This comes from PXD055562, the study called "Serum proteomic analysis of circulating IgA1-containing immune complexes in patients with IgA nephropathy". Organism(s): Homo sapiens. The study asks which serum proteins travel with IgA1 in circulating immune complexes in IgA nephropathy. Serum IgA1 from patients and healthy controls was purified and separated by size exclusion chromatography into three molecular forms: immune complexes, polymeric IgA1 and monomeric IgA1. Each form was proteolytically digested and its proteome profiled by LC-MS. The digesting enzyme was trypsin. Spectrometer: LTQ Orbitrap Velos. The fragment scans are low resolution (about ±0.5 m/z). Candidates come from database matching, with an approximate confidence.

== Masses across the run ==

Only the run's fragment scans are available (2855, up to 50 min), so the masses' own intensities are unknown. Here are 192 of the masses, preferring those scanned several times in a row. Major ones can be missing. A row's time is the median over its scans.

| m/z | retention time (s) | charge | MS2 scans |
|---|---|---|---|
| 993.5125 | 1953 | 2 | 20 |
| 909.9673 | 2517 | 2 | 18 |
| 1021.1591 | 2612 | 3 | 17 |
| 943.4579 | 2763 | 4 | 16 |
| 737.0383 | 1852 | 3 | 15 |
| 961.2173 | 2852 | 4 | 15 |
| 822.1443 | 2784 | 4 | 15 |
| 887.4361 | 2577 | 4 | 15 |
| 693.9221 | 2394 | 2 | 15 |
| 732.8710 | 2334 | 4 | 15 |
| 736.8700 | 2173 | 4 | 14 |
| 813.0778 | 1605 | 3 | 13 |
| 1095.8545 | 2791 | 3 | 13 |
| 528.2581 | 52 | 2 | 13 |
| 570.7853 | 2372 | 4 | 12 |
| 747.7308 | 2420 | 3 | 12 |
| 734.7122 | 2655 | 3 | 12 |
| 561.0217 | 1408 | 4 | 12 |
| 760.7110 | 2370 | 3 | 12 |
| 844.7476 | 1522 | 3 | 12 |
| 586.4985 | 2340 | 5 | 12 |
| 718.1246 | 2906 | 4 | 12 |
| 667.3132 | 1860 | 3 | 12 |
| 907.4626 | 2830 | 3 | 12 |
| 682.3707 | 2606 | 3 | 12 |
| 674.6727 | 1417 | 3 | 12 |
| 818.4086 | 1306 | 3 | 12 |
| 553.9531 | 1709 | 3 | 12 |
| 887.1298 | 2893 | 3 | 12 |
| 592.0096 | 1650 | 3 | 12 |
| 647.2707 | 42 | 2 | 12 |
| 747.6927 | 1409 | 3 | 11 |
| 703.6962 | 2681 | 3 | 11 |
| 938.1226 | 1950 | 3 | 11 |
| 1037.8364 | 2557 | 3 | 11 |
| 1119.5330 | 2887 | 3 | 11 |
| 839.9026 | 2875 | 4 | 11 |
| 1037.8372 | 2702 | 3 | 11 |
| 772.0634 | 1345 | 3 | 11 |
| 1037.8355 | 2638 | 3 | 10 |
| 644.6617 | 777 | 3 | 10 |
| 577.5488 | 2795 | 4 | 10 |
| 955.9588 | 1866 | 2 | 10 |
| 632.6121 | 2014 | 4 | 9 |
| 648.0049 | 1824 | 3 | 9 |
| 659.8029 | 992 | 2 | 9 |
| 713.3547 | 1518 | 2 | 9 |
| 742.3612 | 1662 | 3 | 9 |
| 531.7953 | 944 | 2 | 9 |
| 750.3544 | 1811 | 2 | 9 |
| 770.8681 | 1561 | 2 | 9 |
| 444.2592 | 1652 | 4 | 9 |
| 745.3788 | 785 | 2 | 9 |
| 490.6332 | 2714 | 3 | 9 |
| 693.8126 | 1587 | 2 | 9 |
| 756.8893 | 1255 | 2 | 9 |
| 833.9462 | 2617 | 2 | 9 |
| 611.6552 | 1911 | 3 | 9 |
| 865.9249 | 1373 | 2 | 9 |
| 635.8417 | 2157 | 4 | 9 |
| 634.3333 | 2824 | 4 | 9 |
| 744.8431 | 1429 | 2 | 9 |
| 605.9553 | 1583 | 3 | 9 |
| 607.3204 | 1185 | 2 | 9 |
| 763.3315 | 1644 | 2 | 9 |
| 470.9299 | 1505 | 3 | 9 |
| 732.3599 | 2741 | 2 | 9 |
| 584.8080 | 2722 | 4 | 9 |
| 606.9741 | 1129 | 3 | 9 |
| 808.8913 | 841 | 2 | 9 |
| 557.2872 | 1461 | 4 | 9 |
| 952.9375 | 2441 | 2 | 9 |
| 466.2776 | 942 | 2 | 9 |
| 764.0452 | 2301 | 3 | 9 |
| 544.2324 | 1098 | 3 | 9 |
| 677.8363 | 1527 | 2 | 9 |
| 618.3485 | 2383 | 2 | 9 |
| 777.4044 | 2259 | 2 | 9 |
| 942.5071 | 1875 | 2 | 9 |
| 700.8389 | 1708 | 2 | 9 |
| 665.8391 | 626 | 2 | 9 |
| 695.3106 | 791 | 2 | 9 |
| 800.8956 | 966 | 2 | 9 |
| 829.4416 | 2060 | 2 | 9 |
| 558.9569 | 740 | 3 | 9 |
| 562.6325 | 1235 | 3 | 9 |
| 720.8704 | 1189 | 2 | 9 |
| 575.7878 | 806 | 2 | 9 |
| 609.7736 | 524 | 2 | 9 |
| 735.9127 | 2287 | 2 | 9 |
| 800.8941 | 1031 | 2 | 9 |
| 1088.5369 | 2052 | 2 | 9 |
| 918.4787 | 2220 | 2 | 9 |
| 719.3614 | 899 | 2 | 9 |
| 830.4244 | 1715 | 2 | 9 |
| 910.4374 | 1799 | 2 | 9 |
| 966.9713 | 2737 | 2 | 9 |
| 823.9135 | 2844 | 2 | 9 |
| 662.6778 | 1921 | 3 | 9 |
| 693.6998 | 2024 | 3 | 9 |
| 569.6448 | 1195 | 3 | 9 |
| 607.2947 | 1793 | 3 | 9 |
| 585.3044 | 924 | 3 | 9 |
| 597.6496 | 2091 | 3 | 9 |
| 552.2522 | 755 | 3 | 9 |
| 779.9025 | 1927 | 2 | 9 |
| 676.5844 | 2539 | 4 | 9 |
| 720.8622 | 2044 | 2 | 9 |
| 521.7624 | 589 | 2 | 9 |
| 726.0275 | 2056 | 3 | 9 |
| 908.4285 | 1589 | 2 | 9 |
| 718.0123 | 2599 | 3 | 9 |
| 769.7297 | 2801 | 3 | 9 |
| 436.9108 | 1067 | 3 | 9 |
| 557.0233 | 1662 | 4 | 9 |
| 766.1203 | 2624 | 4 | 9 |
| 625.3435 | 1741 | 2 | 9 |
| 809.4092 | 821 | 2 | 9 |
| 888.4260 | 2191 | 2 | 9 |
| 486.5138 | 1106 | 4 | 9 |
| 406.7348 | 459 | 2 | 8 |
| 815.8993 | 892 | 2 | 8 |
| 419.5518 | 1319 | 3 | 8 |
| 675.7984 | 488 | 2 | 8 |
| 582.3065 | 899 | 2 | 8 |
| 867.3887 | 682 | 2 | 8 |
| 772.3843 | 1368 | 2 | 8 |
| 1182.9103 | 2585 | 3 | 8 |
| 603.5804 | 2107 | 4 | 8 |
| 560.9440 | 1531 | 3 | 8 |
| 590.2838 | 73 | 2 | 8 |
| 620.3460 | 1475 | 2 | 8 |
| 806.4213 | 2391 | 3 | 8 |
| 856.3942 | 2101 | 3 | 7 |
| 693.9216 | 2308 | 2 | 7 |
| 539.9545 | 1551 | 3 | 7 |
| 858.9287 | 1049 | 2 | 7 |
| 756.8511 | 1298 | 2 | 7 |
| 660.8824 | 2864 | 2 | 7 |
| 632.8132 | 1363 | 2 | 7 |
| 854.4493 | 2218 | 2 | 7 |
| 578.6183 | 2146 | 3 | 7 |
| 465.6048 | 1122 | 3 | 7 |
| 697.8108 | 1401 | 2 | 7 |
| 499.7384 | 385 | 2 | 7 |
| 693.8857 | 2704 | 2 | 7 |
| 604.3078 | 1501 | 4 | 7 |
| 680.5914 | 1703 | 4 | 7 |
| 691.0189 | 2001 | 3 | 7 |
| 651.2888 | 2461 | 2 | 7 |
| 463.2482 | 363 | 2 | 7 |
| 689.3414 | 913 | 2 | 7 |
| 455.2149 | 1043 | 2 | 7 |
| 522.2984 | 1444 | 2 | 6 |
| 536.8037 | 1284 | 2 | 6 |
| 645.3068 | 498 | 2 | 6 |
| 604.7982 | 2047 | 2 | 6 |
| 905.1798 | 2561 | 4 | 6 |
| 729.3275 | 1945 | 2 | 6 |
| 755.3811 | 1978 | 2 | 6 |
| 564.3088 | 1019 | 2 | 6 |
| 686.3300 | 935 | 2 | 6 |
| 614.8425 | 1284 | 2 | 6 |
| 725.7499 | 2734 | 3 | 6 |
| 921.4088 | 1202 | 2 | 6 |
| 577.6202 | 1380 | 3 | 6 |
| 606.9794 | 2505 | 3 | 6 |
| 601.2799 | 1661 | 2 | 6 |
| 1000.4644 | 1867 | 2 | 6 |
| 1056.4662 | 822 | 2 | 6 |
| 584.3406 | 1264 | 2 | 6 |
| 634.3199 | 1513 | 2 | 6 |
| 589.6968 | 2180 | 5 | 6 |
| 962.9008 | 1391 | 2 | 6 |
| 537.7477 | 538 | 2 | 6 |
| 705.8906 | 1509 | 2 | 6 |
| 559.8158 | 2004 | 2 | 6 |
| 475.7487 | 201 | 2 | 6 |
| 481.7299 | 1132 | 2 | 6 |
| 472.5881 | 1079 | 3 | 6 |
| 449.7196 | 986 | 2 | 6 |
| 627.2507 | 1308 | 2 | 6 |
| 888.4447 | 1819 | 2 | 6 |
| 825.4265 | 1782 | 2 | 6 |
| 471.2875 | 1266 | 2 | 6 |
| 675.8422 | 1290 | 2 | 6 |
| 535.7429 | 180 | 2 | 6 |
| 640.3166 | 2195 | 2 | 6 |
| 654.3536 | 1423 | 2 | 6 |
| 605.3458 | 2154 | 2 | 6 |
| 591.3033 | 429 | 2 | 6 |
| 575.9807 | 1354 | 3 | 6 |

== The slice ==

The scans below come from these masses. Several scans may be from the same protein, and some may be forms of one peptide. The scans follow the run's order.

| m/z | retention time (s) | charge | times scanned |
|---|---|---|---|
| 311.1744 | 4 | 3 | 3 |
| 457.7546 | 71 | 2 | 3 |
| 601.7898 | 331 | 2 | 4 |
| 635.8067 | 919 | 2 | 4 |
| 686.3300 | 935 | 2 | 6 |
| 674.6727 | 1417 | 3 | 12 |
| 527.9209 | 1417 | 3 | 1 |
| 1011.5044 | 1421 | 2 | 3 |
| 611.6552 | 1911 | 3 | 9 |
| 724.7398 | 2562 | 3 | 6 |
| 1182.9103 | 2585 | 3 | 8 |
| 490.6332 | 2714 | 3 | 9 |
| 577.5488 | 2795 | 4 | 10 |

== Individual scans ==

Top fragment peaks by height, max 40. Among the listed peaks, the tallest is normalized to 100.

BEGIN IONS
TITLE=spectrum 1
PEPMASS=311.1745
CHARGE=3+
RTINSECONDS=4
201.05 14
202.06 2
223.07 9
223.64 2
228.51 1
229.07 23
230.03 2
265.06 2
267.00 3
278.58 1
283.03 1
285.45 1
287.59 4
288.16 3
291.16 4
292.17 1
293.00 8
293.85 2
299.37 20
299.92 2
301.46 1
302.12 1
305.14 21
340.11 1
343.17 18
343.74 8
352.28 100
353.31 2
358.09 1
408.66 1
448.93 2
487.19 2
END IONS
Annotated peaks: none
What it could be: no confident match

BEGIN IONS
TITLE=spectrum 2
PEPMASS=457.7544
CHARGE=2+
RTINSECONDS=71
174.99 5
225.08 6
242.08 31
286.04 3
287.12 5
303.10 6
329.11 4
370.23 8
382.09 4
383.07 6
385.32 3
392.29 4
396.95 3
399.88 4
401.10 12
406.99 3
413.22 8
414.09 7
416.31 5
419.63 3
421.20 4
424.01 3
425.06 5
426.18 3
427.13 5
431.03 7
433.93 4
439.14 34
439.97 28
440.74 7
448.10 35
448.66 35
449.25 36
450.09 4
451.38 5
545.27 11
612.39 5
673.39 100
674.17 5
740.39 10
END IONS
Annotated peaks: 174.99 y1 +R; 303.10 y2 +Q; 416.31 y3 +L; 545.27 y4 +E; 673.39 y5 +Q; 401.10 y6(2+) +Q; 242.08 b2 +IQ; 370.23 b3 +Q; 612.39 b5 +EL; 740.39 b6 +Q; 225.08 b2-NH3; 449.25 p-H2O(2+)
What it could be:
* IQQELQR (almost certain, 99%)

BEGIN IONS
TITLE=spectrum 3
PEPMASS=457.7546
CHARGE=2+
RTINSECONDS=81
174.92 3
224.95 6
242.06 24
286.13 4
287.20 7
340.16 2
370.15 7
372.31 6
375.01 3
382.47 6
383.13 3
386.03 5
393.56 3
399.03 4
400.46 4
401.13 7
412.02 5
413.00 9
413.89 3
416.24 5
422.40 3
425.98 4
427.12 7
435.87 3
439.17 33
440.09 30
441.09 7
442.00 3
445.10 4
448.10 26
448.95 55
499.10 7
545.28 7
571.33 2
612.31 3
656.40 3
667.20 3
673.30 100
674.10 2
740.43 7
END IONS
The same precursor as scan 2 and at about the same time. Recurring here: that scan's b2, b3, b5, b6, y3, y4, y5 and y6(2+).
Annotated peaks: 416.24 y3 +LQR; 545.28 y4 +E; 673.30 y5 +Q; 401.13 y6(2+) +Q; 242.06 b2 +IQ; 370.15 b3 +Q; 612.31 b5 +EL; 740.43 b6 +Q; 286.13 y2-NH3; 448.95 p-H2O(2+)
What it could be:
* IQQELQR (almost certain, 99%)

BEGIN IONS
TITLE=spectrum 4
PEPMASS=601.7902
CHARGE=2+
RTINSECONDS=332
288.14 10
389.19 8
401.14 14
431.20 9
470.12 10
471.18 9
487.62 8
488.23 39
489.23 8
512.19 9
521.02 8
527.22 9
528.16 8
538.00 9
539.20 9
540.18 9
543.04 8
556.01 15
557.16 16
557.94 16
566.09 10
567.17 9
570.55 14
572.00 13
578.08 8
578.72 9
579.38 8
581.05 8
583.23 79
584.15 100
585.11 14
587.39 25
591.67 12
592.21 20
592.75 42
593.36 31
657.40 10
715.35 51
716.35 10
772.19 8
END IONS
Annotated peaks: 431.20 y3 +QQR; 587.39 y5 +VG; 715.35 y6 +Q; 389.19 b4; 488.23 y4 or b5; 592.75 p-H2O(2+); 716.35 y6 isotope
What it could be:
* GSDEVQVGQQR (highly likely, 95%)

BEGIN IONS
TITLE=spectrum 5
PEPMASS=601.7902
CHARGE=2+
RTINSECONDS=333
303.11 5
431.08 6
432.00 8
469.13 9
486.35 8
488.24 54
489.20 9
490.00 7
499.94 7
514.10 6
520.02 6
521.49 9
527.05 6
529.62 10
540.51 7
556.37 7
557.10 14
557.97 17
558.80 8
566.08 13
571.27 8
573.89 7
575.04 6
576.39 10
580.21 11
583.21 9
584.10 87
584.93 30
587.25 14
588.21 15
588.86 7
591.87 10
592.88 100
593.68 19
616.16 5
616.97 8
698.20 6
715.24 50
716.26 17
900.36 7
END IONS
Annotated peaks: 303.11 y2 +QR; 431.08 y3 +Q; 488.24 y4 +G; 587.25 y5 +V; 529.62 y9(2+); 616.16 b6; 900.36 b9 +VGQ; 588.21 a6; 715.24 y6 or b7; 592.88 p-H2O(2+); 489.20 y4 isotope
What it could be:
* GSDEVQVGQQR (almost certain, 98%)

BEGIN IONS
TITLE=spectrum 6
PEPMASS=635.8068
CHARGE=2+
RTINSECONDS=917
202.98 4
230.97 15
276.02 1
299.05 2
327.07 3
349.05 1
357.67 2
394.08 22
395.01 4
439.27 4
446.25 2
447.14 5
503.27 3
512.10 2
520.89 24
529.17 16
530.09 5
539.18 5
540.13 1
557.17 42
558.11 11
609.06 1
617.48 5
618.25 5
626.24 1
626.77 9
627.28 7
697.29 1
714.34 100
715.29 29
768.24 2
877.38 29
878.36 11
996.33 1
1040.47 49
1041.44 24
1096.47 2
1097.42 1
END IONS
Annotated peaks: 446.25 y4; 503.27 y5 +G; 617.48 y6 +N; 714.34 y7 +P; 357.67 y7(2+); 877.38 y8 +Y; 439.27 y8(2+); 1040.47 y9 +Y; 520.89 y9(2+); 230.97 b2 +TE; 394.08 b3 +Y; 557.17 b4 +Y; 768.24 b6 +PN; 1096.47 b10; 539.18 b4-H2O; 202.98 a2; 529.17 a4; 626.77 p-H2O(2+); 395.01 b3 isotope; 540.13 b4-H2O isotope; 558.11 b4 isotope; 715.29 y7 isotope; 878.36 y8 isotope; 1041.44 y9 isotope; 1097.42 b10 isotope
What it could be:
* TEYYPNGGLTR (almost certain, 99%)

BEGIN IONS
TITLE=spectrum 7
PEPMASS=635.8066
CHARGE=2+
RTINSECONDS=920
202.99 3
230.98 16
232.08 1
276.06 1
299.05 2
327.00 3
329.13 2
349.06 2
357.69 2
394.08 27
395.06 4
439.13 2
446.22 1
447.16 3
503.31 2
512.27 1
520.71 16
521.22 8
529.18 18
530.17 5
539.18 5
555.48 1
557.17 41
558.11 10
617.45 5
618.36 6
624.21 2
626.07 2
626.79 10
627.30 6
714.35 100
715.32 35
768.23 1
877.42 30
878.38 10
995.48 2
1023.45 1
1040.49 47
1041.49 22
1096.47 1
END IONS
Same precursor as scan 6 and at about the same time. The peaks in common include scan 6's b10, y4, y6, y7, y8, y8(2+), y9 and y9(2+).
Annotated peaks: 446.22 y4; 617.45 y6 +NG; 714.35 y7 +P; 877.42 y8 +Y; 439.13 y8(2+); 1040.49 y9 +Y; 520.71 y9(2+); 230.98 b2 +TE; 394.08 b3 +Y; 557.17 b4 +Y; 995.48 b9; 1096.47 b10 +T; 539.18 b4-H2O; 202.99 a2; 529.18 a4; 626.79 p-H2O(2+); 395.06 b3 isotope; 558.11 b4 isotope; 715.32 y7 isotope; 878.38 y8 isotope; 1041.49 y9 isotope
What it could be:
* TEYYPNGGLTR (almost certain, 99%)

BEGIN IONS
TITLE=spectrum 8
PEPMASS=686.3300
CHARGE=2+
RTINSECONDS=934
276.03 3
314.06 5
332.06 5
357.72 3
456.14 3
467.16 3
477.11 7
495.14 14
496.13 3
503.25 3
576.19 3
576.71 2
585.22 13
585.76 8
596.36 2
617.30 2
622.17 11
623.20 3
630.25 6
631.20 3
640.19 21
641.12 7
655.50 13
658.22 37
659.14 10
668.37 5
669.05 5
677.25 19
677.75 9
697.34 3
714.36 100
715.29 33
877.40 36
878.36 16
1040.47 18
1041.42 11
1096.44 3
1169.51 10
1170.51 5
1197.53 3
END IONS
Against scan 6, the neutral mass is about 101.05 Da heavier. Recurring here: scan 6's y5, y6, y7, y7(2+), y8 and y9. Moved by the same mass: that scan's b2 to 332.06 (b3 here), b3 to 495.14 (b4 here), b4 to 658.22 (b5 here), b10 to 1197.53 (b11 here).
Annotated peaks: 276.03 y2 +TR; 503.25 y5 +GGL; 617.30 y6 +N; 714.36 y7 +P; 357.72 y7(2+); 877.40 y8 +Y; 1040.47 y9 +Y; 1169.51 y10 +E; 585.22 y10(2+); 332.06 b3 +TTE; 495.14 b4 +Y; 658.22 b5 +Y; 1096.44 b10; 1197.53 b11 +T; 697.34 y7-NH3; 576.19 y10-H2O(2+); 314.06 b3-H2O; 477.11 b4-H2O; 640.19 b5-H2O; 467.16 a4; 630.25 a5; 677.25 p-H2O(2+); 496.13 b4 isotope; 641.12 b5-H2O isotope; 659.14 b5 isotope; 715.29 y7 isotope; 878.36 y8 isotope; 1041.42 y9 isotope; 1170.51 y10 isotope
What it could be:
* TTEYYPNGGLTR (almost certain, 99%)

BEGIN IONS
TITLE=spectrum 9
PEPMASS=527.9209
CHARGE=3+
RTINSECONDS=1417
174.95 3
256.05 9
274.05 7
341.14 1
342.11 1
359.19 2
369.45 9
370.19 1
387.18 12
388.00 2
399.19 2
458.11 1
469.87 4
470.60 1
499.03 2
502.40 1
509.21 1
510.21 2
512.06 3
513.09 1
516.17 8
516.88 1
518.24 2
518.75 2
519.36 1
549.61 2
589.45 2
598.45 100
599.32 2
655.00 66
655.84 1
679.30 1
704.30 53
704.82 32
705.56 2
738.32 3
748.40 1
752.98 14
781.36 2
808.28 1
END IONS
Annotated peaks: 738.32 y6; 598.45 y11(2+); 655.00 y12(2+) +L; 704.30 y13(2+) +V; 174.95 b2 +SS; 274.05 b3 +V; 387.18 b4 +L; 512.06 y9-H2O(2+); 256.05 b3-H2O; 359.19 a4; 369.45 y6(2+) or b4-H2O; 388.00 b4 isotope
What it could be:
* SSVLPGCAEPWNHGK (almost certain, 99%)

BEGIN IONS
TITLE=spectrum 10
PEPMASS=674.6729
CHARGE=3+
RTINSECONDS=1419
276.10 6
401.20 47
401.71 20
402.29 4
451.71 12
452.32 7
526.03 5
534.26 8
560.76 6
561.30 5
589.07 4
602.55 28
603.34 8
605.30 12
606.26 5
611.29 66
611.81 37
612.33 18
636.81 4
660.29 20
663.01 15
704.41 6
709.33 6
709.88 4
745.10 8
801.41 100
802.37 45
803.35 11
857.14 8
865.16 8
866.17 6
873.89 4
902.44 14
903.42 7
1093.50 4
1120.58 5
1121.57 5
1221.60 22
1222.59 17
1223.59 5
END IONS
Annotated peaks: 276.10 y2 +TR; 534.26 y4 +EE; 605.30 y5 +A; 704.41 y6 +V; 801.41 y7 +P; 401.20 y7(2+); 902.44 y8 +T; 451.71 y8(2+); 636.81 y11(2+) +EQL; 1120.58 b9; 560.76 b9(2+); 1221.60 b10 +T; 611.29 b10(2+); 660.29 b11(2+) +P; 709.33 b12(2+) +V; 745.10 b13(2+) +A; 873.89 b15(2+) +EE; 857.14 y15-H2O(2+); 602.55 b10-H2O(2+); 865.16 b15-H2O(2+); 606.26 y5 isotope; 802.37 y7 isotope; 903.42 y8 isotope; 1222.59 b10 isotope
What it could be:
* YKSELEEQLTPVAEETR (almost certain, 99%)

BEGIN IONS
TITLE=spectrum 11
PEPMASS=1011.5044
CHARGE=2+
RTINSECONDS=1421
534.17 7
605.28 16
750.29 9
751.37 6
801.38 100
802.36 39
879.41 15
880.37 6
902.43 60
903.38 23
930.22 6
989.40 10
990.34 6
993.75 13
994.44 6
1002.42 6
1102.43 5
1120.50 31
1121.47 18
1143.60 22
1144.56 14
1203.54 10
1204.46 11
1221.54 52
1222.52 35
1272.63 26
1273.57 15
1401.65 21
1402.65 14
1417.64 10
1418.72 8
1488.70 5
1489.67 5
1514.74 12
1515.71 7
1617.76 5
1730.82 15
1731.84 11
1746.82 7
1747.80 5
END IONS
The same neutral mass as scan 10, in a different charge state and at about the same time. Recurring here: that scan's b9, b10, y4, y5, y7 and y8.
Annotated peaks: 534.17 y4; 605.28 y5 +A; 801.38 y7 +PV; 902.43 y8 +T; 1143.60 y10 +QL; 1272.63 y11 +E; 1401.65 y12 +E; 1514.74 y13 +L; 1730.82 y15 +SE; 930.22 y16(2+) +K; 750.29 b6; 879.41 b7 +E; 1120.50 b9 +QL; 1221.54 b10 +T; 1417.64 b12 +PV; 1488.70 b13 +A; 1617.76 b14 +E; 1746.82 b15 +E; 989.40 b8-H2O; 1102.43 b9-H2O; 1203.54 b10-H2O; 1204.46 b10-NH3; 1002.42 p-H2O(2+); 802.36 y7 isotope; 880.37 b7 isotope; 903.38 y8 isotope; 1121.47 b9 isotope; 1144.56 y10 isotope; 1222.52 b10 isotope; 1273.57 y11 isotope; 1402.65 y12 isotope; 1418.72 b12 isotope; 1489.67 b13 isotope; 1515.71 y13 isotope; 1731.84 y15 isotope; 1747.80 b15 isotope
What it could be:
* YKSELEEQLTPVAEETR (almost certain, 99%)

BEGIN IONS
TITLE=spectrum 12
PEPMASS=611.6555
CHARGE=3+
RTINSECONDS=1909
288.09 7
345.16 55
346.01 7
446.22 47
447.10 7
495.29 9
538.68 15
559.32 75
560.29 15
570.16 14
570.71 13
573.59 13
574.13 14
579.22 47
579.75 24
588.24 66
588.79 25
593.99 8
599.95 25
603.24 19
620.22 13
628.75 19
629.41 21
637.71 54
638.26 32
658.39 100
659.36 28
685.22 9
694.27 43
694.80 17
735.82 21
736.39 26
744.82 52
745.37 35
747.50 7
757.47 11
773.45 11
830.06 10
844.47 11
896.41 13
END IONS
Annotated peaks: 288.09 y2 +LR; 345.16 y3 +G; 446.22 y4 +T; 559.32 y5 +I; 658.39 y6 +V; 757.47 y7 +V; 844.47 y8 +S; 747.50 y14(2+); 495.29 b9(2+); 538.68 b10(2+) +S; 588.24 b11(2+) +V; 637.71 b12(2+) +V; 694.27 b13(2+) +I; 744.82 b14(2+) +T; 773.45 b15(2+) +G; 830.06 b16(2+) +L; 579.22 b11-H2O(2+); 628.75 b12-H2O(2+); 735.82 b14-H2O(2+); 447.10 y4 isotope; 560.29 y5 isotope; 659.36 y6 isotope
What it could be:
* NPQDKDGSFSVVITGLR (almost certain, 99%)

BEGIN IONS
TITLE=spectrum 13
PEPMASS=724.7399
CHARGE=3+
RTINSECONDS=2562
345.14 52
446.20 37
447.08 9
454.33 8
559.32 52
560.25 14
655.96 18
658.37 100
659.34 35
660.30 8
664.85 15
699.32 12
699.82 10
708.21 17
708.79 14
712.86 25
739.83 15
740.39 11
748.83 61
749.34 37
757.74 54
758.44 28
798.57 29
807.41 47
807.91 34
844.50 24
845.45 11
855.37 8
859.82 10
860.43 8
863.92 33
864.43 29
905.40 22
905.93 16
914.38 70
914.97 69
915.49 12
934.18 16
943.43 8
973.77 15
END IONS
Against scan 12, this peptide measures about 339.25 Da heavier. Recurring here: scan 12's y3, y4, y5, y6 and y8. Shifted by that mass, divided by the ion's charge: scan 12's b9(2+) to 664.85 (b12(2+) here), b10(2+) to 708.21 (b13(2+) here), b11(2+) to 757.74 (b14(2+) here), b12(2+) to 807.41 (b15(2+) here), b13(2+) to 863.92 (b16(2+) here).
Annotated peaks: 345.14 y3 +GLR; 446.20 y4 +T; 559.32 y5 +I; 658.37 y6 +V; 844.50 y8 +SV; 859.82 y16(2+); 973.77 y18(2+) +LN; 454.33 b4; 664.85 b12(2+); 708.21 b13(2+) +S; 757.74 b14(2+) +V; 807.41 b15(2+) +V; 863.92 b16(2+) +I; 914.38 b17(2+) +T; 943.43 b18(2+) +G; 740.39 y7-NH3; 655.96 b12-H2O(2+); 699.32 b13-H2O(2+); 748.83 b14-H2O(2+); 798.57 b15-H2O(2+); 934.18 b18-H2O(2+); 905.40 b8-NH3 or b17-H2O(2+); 447.08 y4 isotope; 560.25 y5 isotope; 659.34 y6 isotope; 845.45 y8 isotope
What it could be:
* ILLNPQDKDGSFSVVITGLR (highly likely, 90%)

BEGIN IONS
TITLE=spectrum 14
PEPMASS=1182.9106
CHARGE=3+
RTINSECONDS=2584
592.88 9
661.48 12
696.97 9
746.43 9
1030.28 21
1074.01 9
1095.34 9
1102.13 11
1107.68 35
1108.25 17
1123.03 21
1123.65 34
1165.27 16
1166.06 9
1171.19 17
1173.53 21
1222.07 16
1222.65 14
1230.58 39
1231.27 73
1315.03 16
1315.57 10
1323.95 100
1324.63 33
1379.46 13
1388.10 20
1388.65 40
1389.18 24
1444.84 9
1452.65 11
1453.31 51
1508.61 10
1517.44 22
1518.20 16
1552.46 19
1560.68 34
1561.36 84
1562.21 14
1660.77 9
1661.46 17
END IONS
Annotated peaks: 592.88 y10(2+); 661.48 y11(2+) +H; 696.97 y12(2+) +A; 746.43 y13(2+) +V; 1030.28 y18(2+); 1123.03 y20(2+) +GE; 1230.58 y22(2+) +NT; 1323.95 y23(2+) +W; 1388.65 y24(2+) +E; 1452.65 y25(2+) +E; 1517.44 y26(2+) +E; 1560.68 y27(2+) +S; 1074.01 y28(3+) +V; 1660.77 y29(2+) +T; 1107.68 y29(3+)
What it could be:
* ILTVSEEEWNTGETYTCVVAHEALPNRVTER (highly likely, 90%)

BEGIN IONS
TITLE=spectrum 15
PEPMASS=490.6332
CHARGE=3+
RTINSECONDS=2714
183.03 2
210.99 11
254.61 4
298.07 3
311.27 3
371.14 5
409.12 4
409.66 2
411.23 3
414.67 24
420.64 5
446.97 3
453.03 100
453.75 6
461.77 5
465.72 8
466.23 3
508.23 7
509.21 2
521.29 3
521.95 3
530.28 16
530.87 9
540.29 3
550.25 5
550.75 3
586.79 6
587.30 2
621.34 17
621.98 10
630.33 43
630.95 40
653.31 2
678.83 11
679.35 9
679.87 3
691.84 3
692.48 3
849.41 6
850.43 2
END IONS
Annotated peaks: 371.14 y3 +VPR; 508.23 y4 +H; 254.61 y4(2+); 621.34 y5 +L; 409.12 y7(2+) +PV; 465.72 y8(2+) +L; 530.28 y9(2+) +E; 586.79 y10(2+) +L; 630.33 y11(2+) +S; 678.83 y12(2+) +P; 453.03 y12(3+); 210.99 b2 +LP; 298.07 b3 +S; 411.23 b4 +L; 540.29 b5 +E; 653.31 b6 +L; 849.41 b8 +PV; 550.25 b10(2+) +LH; 521.29 y9-H2O(2+); 414.67 y11-H2O(3+); 183.03 a2; 509.21 y4 isotope; 850.43 b8 isotope
What it could be:
* LPSLELPVLHVPR (almost certain, 99%)

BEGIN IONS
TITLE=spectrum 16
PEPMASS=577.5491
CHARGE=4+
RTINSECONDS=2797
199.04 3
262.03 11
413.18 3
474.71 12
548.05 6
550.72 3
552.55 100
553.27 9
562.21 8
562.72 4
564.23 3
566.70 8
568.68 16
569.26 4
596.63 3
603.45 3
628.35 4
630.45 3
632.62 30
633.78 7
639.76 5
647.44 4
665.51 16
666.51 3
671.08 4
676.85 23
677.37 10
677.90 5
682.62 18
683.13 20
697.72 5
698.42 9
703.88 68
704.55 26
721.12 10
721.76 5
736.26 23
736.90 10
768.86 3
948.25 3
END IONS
Annotated peaks: 721.12 y14(2+); 568.68 b13(2+); 703.88 b16(2+) +EAA; 768.86 b17(2+) +E; 553.27 a6
What it could be:
* MPHSAGGTAGVGLEAAEPTALLTR (about even, 55%)

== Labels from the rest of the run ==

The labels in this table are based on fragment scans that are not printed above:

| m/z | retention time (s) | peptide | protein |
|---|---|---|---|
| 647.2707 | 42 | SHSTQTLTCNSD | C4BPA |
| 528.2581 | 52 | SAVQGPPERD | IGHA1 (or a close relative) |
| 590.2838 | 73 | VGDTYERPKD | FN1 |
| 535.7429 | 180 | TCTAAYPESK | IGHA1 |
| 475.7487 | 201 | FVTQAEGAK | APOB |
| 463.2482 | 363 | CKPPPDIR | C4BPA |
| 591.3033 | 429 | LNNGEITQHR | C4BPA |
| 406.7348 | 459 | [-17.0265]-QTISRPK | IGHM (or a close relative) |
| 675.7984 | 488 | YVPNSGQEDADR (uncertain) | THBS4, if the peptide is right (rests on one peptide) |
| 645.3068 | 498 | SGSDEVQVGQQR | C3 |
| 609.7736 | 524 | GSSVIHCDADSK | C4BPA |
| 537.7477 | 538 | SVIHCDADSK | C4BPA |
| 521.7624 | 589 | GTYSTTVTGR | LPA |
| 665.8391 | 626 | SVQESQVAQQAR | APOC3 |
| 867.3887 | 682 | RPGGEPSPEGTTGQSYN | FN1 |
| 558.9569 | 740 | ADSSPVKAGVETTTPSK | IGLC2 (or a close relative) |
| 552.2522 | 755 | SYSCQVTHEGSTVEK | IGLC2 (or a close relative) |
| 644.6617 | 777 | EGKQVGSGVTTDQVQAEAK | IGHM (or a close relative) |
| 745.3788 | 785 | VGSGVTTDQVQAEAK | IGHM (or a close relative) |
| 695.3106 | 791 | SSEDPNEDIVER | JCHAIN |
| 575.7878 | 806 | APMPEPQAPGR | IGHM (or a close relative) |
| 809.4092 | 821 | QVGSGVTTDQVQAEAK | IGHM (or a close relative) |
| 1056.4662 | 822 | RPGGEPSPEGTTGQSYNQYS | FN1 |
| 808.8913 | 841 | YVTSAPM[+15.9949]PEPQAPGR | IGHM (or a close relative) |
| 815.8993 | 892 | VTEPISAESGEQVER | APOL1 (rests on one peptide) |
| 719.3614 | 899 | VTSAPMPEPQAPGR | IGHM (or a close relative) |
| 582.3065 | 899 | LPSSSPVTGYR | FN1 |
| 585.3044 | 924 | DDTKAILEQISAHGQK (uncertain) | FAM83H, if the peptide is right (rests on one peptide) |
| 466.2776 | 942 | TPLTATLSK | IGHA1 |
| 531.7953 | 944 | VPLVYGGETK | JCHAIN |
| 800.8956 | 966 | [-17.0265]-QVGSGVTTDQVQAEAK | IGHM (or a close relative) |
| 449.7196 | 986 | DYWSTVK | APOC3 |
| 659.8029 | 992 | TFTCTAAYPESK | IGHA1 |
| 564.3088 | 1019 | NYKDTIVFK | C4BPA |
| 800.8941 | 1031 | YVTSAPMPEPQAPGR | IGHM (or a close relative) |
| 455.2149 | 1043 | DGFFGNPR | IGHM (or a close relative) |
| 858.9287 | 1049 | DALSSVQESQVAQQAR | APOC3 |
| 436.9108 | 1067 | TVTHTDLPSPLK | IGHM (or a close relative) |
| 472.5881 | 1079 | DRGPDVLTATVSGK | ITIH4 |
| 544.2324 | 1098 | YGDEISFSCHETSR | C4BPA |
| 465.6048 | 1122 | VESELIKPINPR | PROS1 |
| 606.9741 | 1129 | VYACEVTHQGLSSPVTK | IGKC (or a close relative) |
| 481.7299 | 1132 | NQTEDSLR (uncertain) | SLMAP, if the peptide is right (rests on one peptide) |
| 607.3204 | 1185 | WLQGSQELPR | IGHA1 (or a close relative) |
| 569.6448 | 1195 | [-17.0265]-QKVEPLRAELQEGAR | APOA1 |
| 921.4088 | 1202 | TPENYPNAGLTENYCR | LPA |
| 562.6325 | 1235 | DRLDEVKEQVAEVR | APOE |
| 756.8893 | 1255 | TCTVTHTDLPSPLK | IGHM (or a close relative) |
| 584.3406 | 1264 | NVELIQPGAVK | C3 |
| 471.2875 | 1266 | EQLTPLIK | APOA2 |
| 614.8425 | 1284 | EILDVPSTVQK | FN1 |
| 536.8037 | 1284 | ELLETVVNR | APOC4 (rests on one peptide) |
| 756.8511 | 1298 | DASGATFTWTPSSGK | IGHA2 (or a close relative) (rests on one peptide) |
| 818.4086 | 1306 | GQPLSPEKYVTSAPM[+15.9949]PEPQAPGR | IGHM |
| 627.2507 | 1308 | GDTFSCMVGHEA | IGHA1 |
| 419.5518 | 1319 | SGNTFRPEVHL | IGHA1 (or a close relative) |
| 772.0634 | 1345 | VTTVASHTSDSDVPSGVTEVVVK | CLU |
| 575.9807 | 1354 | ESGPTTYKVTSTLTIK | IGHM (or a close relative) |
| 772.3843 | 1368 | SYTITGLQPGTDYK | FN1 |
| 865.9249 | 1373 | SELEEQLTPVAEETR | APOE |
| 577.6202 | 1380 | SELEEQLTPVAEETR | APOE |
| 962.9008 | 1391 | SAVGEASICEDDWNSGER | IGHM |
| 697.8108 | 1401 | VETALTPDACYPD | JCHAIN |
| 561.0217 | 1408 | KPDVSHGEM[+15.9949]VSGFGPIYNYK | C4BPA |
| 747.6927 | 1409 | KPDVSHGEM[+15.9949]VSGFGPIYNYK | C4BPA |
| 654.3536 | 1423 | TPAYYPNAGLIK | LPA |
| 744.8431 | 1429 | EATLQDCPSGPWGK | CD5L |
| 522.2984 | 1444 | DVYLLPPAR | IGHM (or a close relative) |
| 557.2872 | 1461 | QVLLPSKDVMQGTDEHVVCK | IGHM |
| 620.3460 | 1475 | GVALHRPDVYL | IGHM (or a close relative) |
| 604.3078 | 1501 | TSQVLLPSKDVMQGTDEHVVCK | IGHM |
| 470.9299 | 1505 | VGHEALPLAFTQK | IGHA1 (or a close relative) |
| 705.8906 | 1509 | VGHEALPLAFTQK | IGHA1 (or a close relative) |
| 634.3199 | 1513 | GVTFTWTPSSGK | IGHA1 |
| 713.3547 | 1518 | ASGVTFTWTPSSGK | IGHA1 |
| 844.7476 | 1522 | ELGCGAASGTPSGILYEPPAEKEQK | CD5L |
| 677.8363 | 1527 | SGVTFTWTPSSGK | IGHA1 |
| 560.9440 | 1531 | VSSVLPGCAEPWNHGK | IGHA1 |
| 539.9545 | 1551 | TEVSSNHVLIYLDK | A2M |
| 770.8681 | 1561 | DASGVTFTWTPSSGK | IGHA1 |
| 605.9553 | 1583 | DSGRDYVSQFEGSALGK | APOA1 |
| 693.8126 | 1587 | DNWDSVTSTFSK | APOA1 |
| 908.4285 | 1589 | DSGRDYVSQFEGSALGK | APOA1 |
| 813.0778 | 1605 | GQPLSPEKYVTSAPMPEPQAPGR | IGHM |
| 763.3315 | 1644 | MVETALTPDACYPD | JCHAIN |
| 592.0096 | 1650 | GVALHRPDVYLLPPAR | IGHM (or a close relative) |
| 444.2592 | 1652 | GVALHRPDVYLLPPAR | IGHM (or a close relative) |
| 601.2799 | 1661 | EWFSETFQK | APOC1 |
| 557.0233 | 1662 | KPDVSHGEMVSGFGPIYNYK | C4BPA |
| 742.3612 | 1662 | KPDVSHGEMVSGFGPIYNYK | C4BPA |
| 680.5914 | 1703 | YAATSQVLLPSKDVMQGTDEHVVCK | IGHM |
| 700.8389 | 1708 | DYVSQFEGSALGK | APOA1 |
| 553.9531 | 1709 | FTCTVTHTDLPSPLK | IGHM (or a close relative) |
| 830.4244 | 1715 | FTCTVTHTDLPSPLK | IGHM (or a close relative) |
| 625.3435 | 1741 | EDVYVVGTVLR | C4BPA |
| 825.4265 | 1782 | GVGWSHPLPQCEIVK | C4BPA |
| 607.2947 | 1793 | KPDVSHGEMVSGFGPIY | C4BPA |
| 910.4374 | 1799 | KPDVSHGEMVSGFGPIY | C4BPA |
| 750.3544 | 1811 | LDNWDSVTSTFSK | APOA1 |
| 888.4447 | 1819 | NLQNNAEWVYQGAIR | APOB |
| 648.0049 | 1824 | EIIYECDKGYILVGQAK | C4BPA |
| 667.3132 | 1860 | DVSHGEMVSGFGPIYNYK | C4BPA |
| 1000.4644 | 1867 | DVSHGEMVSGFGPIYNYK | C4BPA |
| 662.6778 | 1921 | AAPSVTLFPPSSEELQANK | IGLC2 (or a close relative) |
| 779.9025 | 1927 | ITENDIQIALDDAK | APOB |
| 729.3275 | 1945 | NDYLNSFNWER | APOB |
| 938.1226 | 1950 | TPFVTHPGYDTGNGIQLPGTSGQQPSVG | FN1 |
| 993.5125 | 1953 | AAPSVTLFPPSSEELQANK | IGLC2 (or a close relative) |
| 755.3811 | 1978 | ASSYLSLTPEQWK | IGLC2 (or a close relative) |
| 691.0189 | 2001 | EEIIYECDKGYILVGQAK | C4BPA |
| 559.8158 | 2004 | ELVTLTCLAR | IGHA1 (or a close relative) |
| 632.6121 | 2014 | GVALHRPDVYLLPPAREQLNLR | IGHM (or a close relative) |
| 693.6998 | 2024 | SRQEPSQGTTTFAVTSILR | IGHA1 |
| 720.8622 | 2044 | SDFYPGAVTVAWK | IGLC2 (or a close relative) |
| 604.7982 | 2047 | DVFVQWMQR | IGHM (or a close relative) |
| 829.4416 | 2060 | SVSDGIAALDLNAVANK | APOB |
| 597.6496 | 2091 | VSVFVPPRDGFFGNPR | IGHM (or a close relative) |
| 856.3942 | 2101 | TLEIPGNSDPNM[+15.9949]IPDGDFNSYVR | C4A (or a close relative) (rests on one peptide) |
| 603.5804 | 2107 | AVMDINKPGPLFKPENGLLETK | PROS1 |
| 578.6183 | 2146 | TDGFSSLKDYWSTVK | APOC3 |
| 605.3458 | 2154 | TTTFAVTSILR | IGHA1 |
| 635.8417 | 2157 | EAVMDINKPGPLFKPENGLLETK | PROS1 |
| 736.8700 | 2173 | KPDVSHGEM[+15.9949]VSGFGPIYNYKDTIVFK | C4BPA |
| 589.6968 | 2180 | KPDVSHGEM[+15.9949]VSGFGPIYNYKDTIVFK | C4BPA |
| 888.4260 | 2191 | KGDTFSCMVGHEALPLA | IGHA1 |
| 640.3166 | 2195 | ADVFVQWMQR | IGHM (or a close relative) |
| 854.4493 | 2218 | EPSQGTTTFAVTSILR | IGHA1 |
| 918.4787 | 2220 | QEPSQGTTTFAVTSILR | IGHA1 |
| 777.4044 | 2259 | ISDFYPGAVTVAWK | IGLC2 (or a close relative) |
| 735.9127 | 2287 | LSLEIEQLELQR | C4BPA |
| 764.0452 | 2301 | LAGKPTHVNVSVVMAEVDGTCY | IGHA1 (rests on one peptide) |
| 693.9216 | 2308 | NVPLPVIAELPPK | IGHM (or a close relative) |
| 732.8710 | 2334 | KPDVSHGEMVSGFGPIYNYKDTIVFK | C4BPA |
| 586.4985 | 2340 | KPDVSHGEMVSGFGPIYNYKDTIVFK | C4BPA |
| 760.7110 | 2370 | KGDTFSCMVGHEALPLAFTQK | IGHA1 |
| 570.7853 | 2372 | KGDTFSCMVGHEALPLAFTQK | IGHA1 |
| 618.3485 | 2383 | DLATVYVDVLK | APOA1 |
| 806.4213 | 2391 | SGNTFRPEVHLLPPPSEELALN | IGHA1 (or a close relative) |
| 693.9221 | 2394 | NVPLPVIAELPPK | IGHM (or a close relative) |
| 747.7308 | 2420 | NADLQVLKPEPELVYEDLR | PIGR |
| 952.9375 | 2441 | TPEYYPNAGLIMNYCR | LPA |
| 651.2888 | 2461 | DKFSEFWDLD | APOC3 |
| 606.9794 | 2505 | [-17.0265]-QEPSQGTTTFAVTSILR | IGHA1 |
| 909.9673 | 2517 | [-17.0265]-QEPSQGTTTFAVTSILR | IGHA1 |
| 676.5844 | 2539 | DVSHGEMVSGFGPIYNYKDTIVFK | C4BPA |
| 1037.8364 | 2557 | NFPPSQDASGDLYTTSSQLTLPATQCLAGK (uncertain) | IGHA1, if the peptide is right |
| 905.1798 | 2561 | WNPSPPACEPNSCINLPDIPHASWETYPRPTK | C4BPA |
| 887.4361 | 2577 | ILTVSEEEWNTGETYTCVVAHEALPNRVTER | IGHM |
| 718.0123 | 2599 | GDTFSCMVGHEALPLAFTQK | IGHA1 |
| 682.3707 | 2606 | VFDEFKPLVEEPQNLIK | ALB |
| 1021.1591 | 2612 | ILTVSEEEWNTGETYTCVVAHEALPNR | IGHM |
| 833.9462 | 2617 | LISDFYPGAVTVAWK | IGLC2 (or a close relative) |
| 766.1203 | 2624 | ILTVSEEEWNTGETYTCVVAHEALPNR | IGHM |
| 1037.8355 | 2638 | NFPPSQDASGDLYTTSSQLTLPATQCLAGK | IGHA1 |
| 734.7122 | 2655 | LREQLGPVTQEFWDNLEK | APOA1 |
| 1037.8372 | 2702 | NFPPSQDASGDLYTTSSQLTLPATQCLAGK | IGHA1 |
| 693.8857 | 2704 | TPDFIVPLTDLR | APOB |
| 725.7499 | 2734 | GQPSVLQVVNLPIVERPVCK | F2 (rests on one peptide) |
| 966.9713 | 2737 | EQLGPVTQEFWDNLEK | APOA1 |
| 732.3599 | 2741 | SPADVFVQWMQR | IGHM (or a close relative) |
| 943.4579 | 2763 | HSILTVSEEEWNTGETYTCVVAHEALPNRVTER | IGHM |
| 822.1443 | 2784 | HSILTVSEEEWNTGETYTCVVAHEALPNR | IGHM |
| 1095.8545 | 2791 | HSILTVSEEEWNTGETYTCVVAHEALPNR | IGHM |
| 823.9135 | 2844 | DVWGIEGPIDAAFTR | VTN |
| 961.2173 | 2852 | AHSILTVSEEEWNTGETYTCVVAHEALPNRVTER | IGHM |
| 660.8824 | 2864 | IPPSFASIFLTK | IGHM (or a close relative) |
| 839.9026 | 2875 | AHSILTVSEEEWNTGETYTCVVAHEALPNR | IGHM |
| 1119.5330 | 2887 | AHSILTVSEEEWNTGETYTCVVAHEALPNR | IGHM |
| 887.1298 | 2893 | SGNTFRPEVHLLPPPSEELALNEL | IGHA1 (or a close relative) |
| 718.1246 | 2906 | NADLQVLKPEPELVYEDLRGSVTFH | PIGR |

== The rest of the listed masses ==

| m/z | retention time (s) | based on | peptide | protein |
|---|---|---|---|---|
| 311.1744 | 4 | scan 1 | unknown | - |
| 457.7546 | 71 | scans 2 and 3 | IQQELQR | APOB |
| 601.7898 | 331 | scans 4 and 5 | GSDEVQVGQQR | C3 |
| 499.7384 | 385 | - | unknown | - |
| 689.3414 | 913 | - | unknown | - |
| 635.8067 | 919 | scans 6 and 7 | TEYYPNGGLTR | LPA |
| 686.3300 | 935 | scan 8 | TTEYYPNGGLTR | LPA |
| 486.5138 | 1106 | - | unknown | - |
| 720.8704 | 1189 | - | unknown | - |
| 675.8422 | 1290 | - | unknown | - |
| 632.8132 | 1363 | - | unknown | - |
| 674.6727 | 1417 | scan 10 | YKSELEEQLTPVAEETR | APOE |
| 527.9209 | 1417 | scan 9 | SSVLPGCAEPWNHGK | IGHA1 |
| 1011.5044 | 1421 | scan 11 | YKSELEEQLTPVAEETR | APOE |
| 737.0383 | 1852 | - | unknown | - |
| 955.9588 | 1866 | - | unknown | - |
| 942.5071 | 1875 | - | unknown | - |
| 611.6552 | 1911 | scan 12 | NPQDKDGSFSVVITGLR | PIGR |
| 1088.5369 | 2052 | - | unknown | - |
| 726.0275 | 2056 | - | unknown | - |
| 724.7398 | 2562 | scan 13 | ILLNPQDKDGSFSVVITGLR | PIGR |
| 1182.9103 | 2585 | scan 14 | ILTVSEEEWNTGETYTCVVAHEALPNRVTER | IGHM |
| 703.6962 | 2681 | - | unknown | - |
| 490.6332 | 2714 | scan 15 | LPSLELPVLHVPR | APOB |
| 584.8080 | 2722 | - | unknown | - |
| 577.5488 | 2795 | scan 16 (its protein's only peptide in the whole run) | MPHSAGGTAGVGLEAAEPTALLTR (uncertain) | NR1H3, if the peptide is right (rests on one peptide) |
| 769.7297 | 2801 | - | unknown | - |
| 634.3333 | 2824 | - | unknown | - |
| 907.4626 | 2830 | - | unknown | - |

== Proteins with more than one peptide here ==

- Scans 2, 3 and 15: 2 peptides of Apolipoprotein B-100 (APOB, P04114). These scans cover residues 2528-2534 and 3299-3311 of its 4563 residues.
- Scans 6, 7 and 8: 2 peptides of Apolipoprotein(a) (LPA, P08519). These scans cover residues 1203-1214 of its 2040 residues.
- Scans 12 and 13: 2 peptides of Polymeric immunoglobulin receptor (PIGR, P01833). These scans cover residues 297-316 of its 764 residues.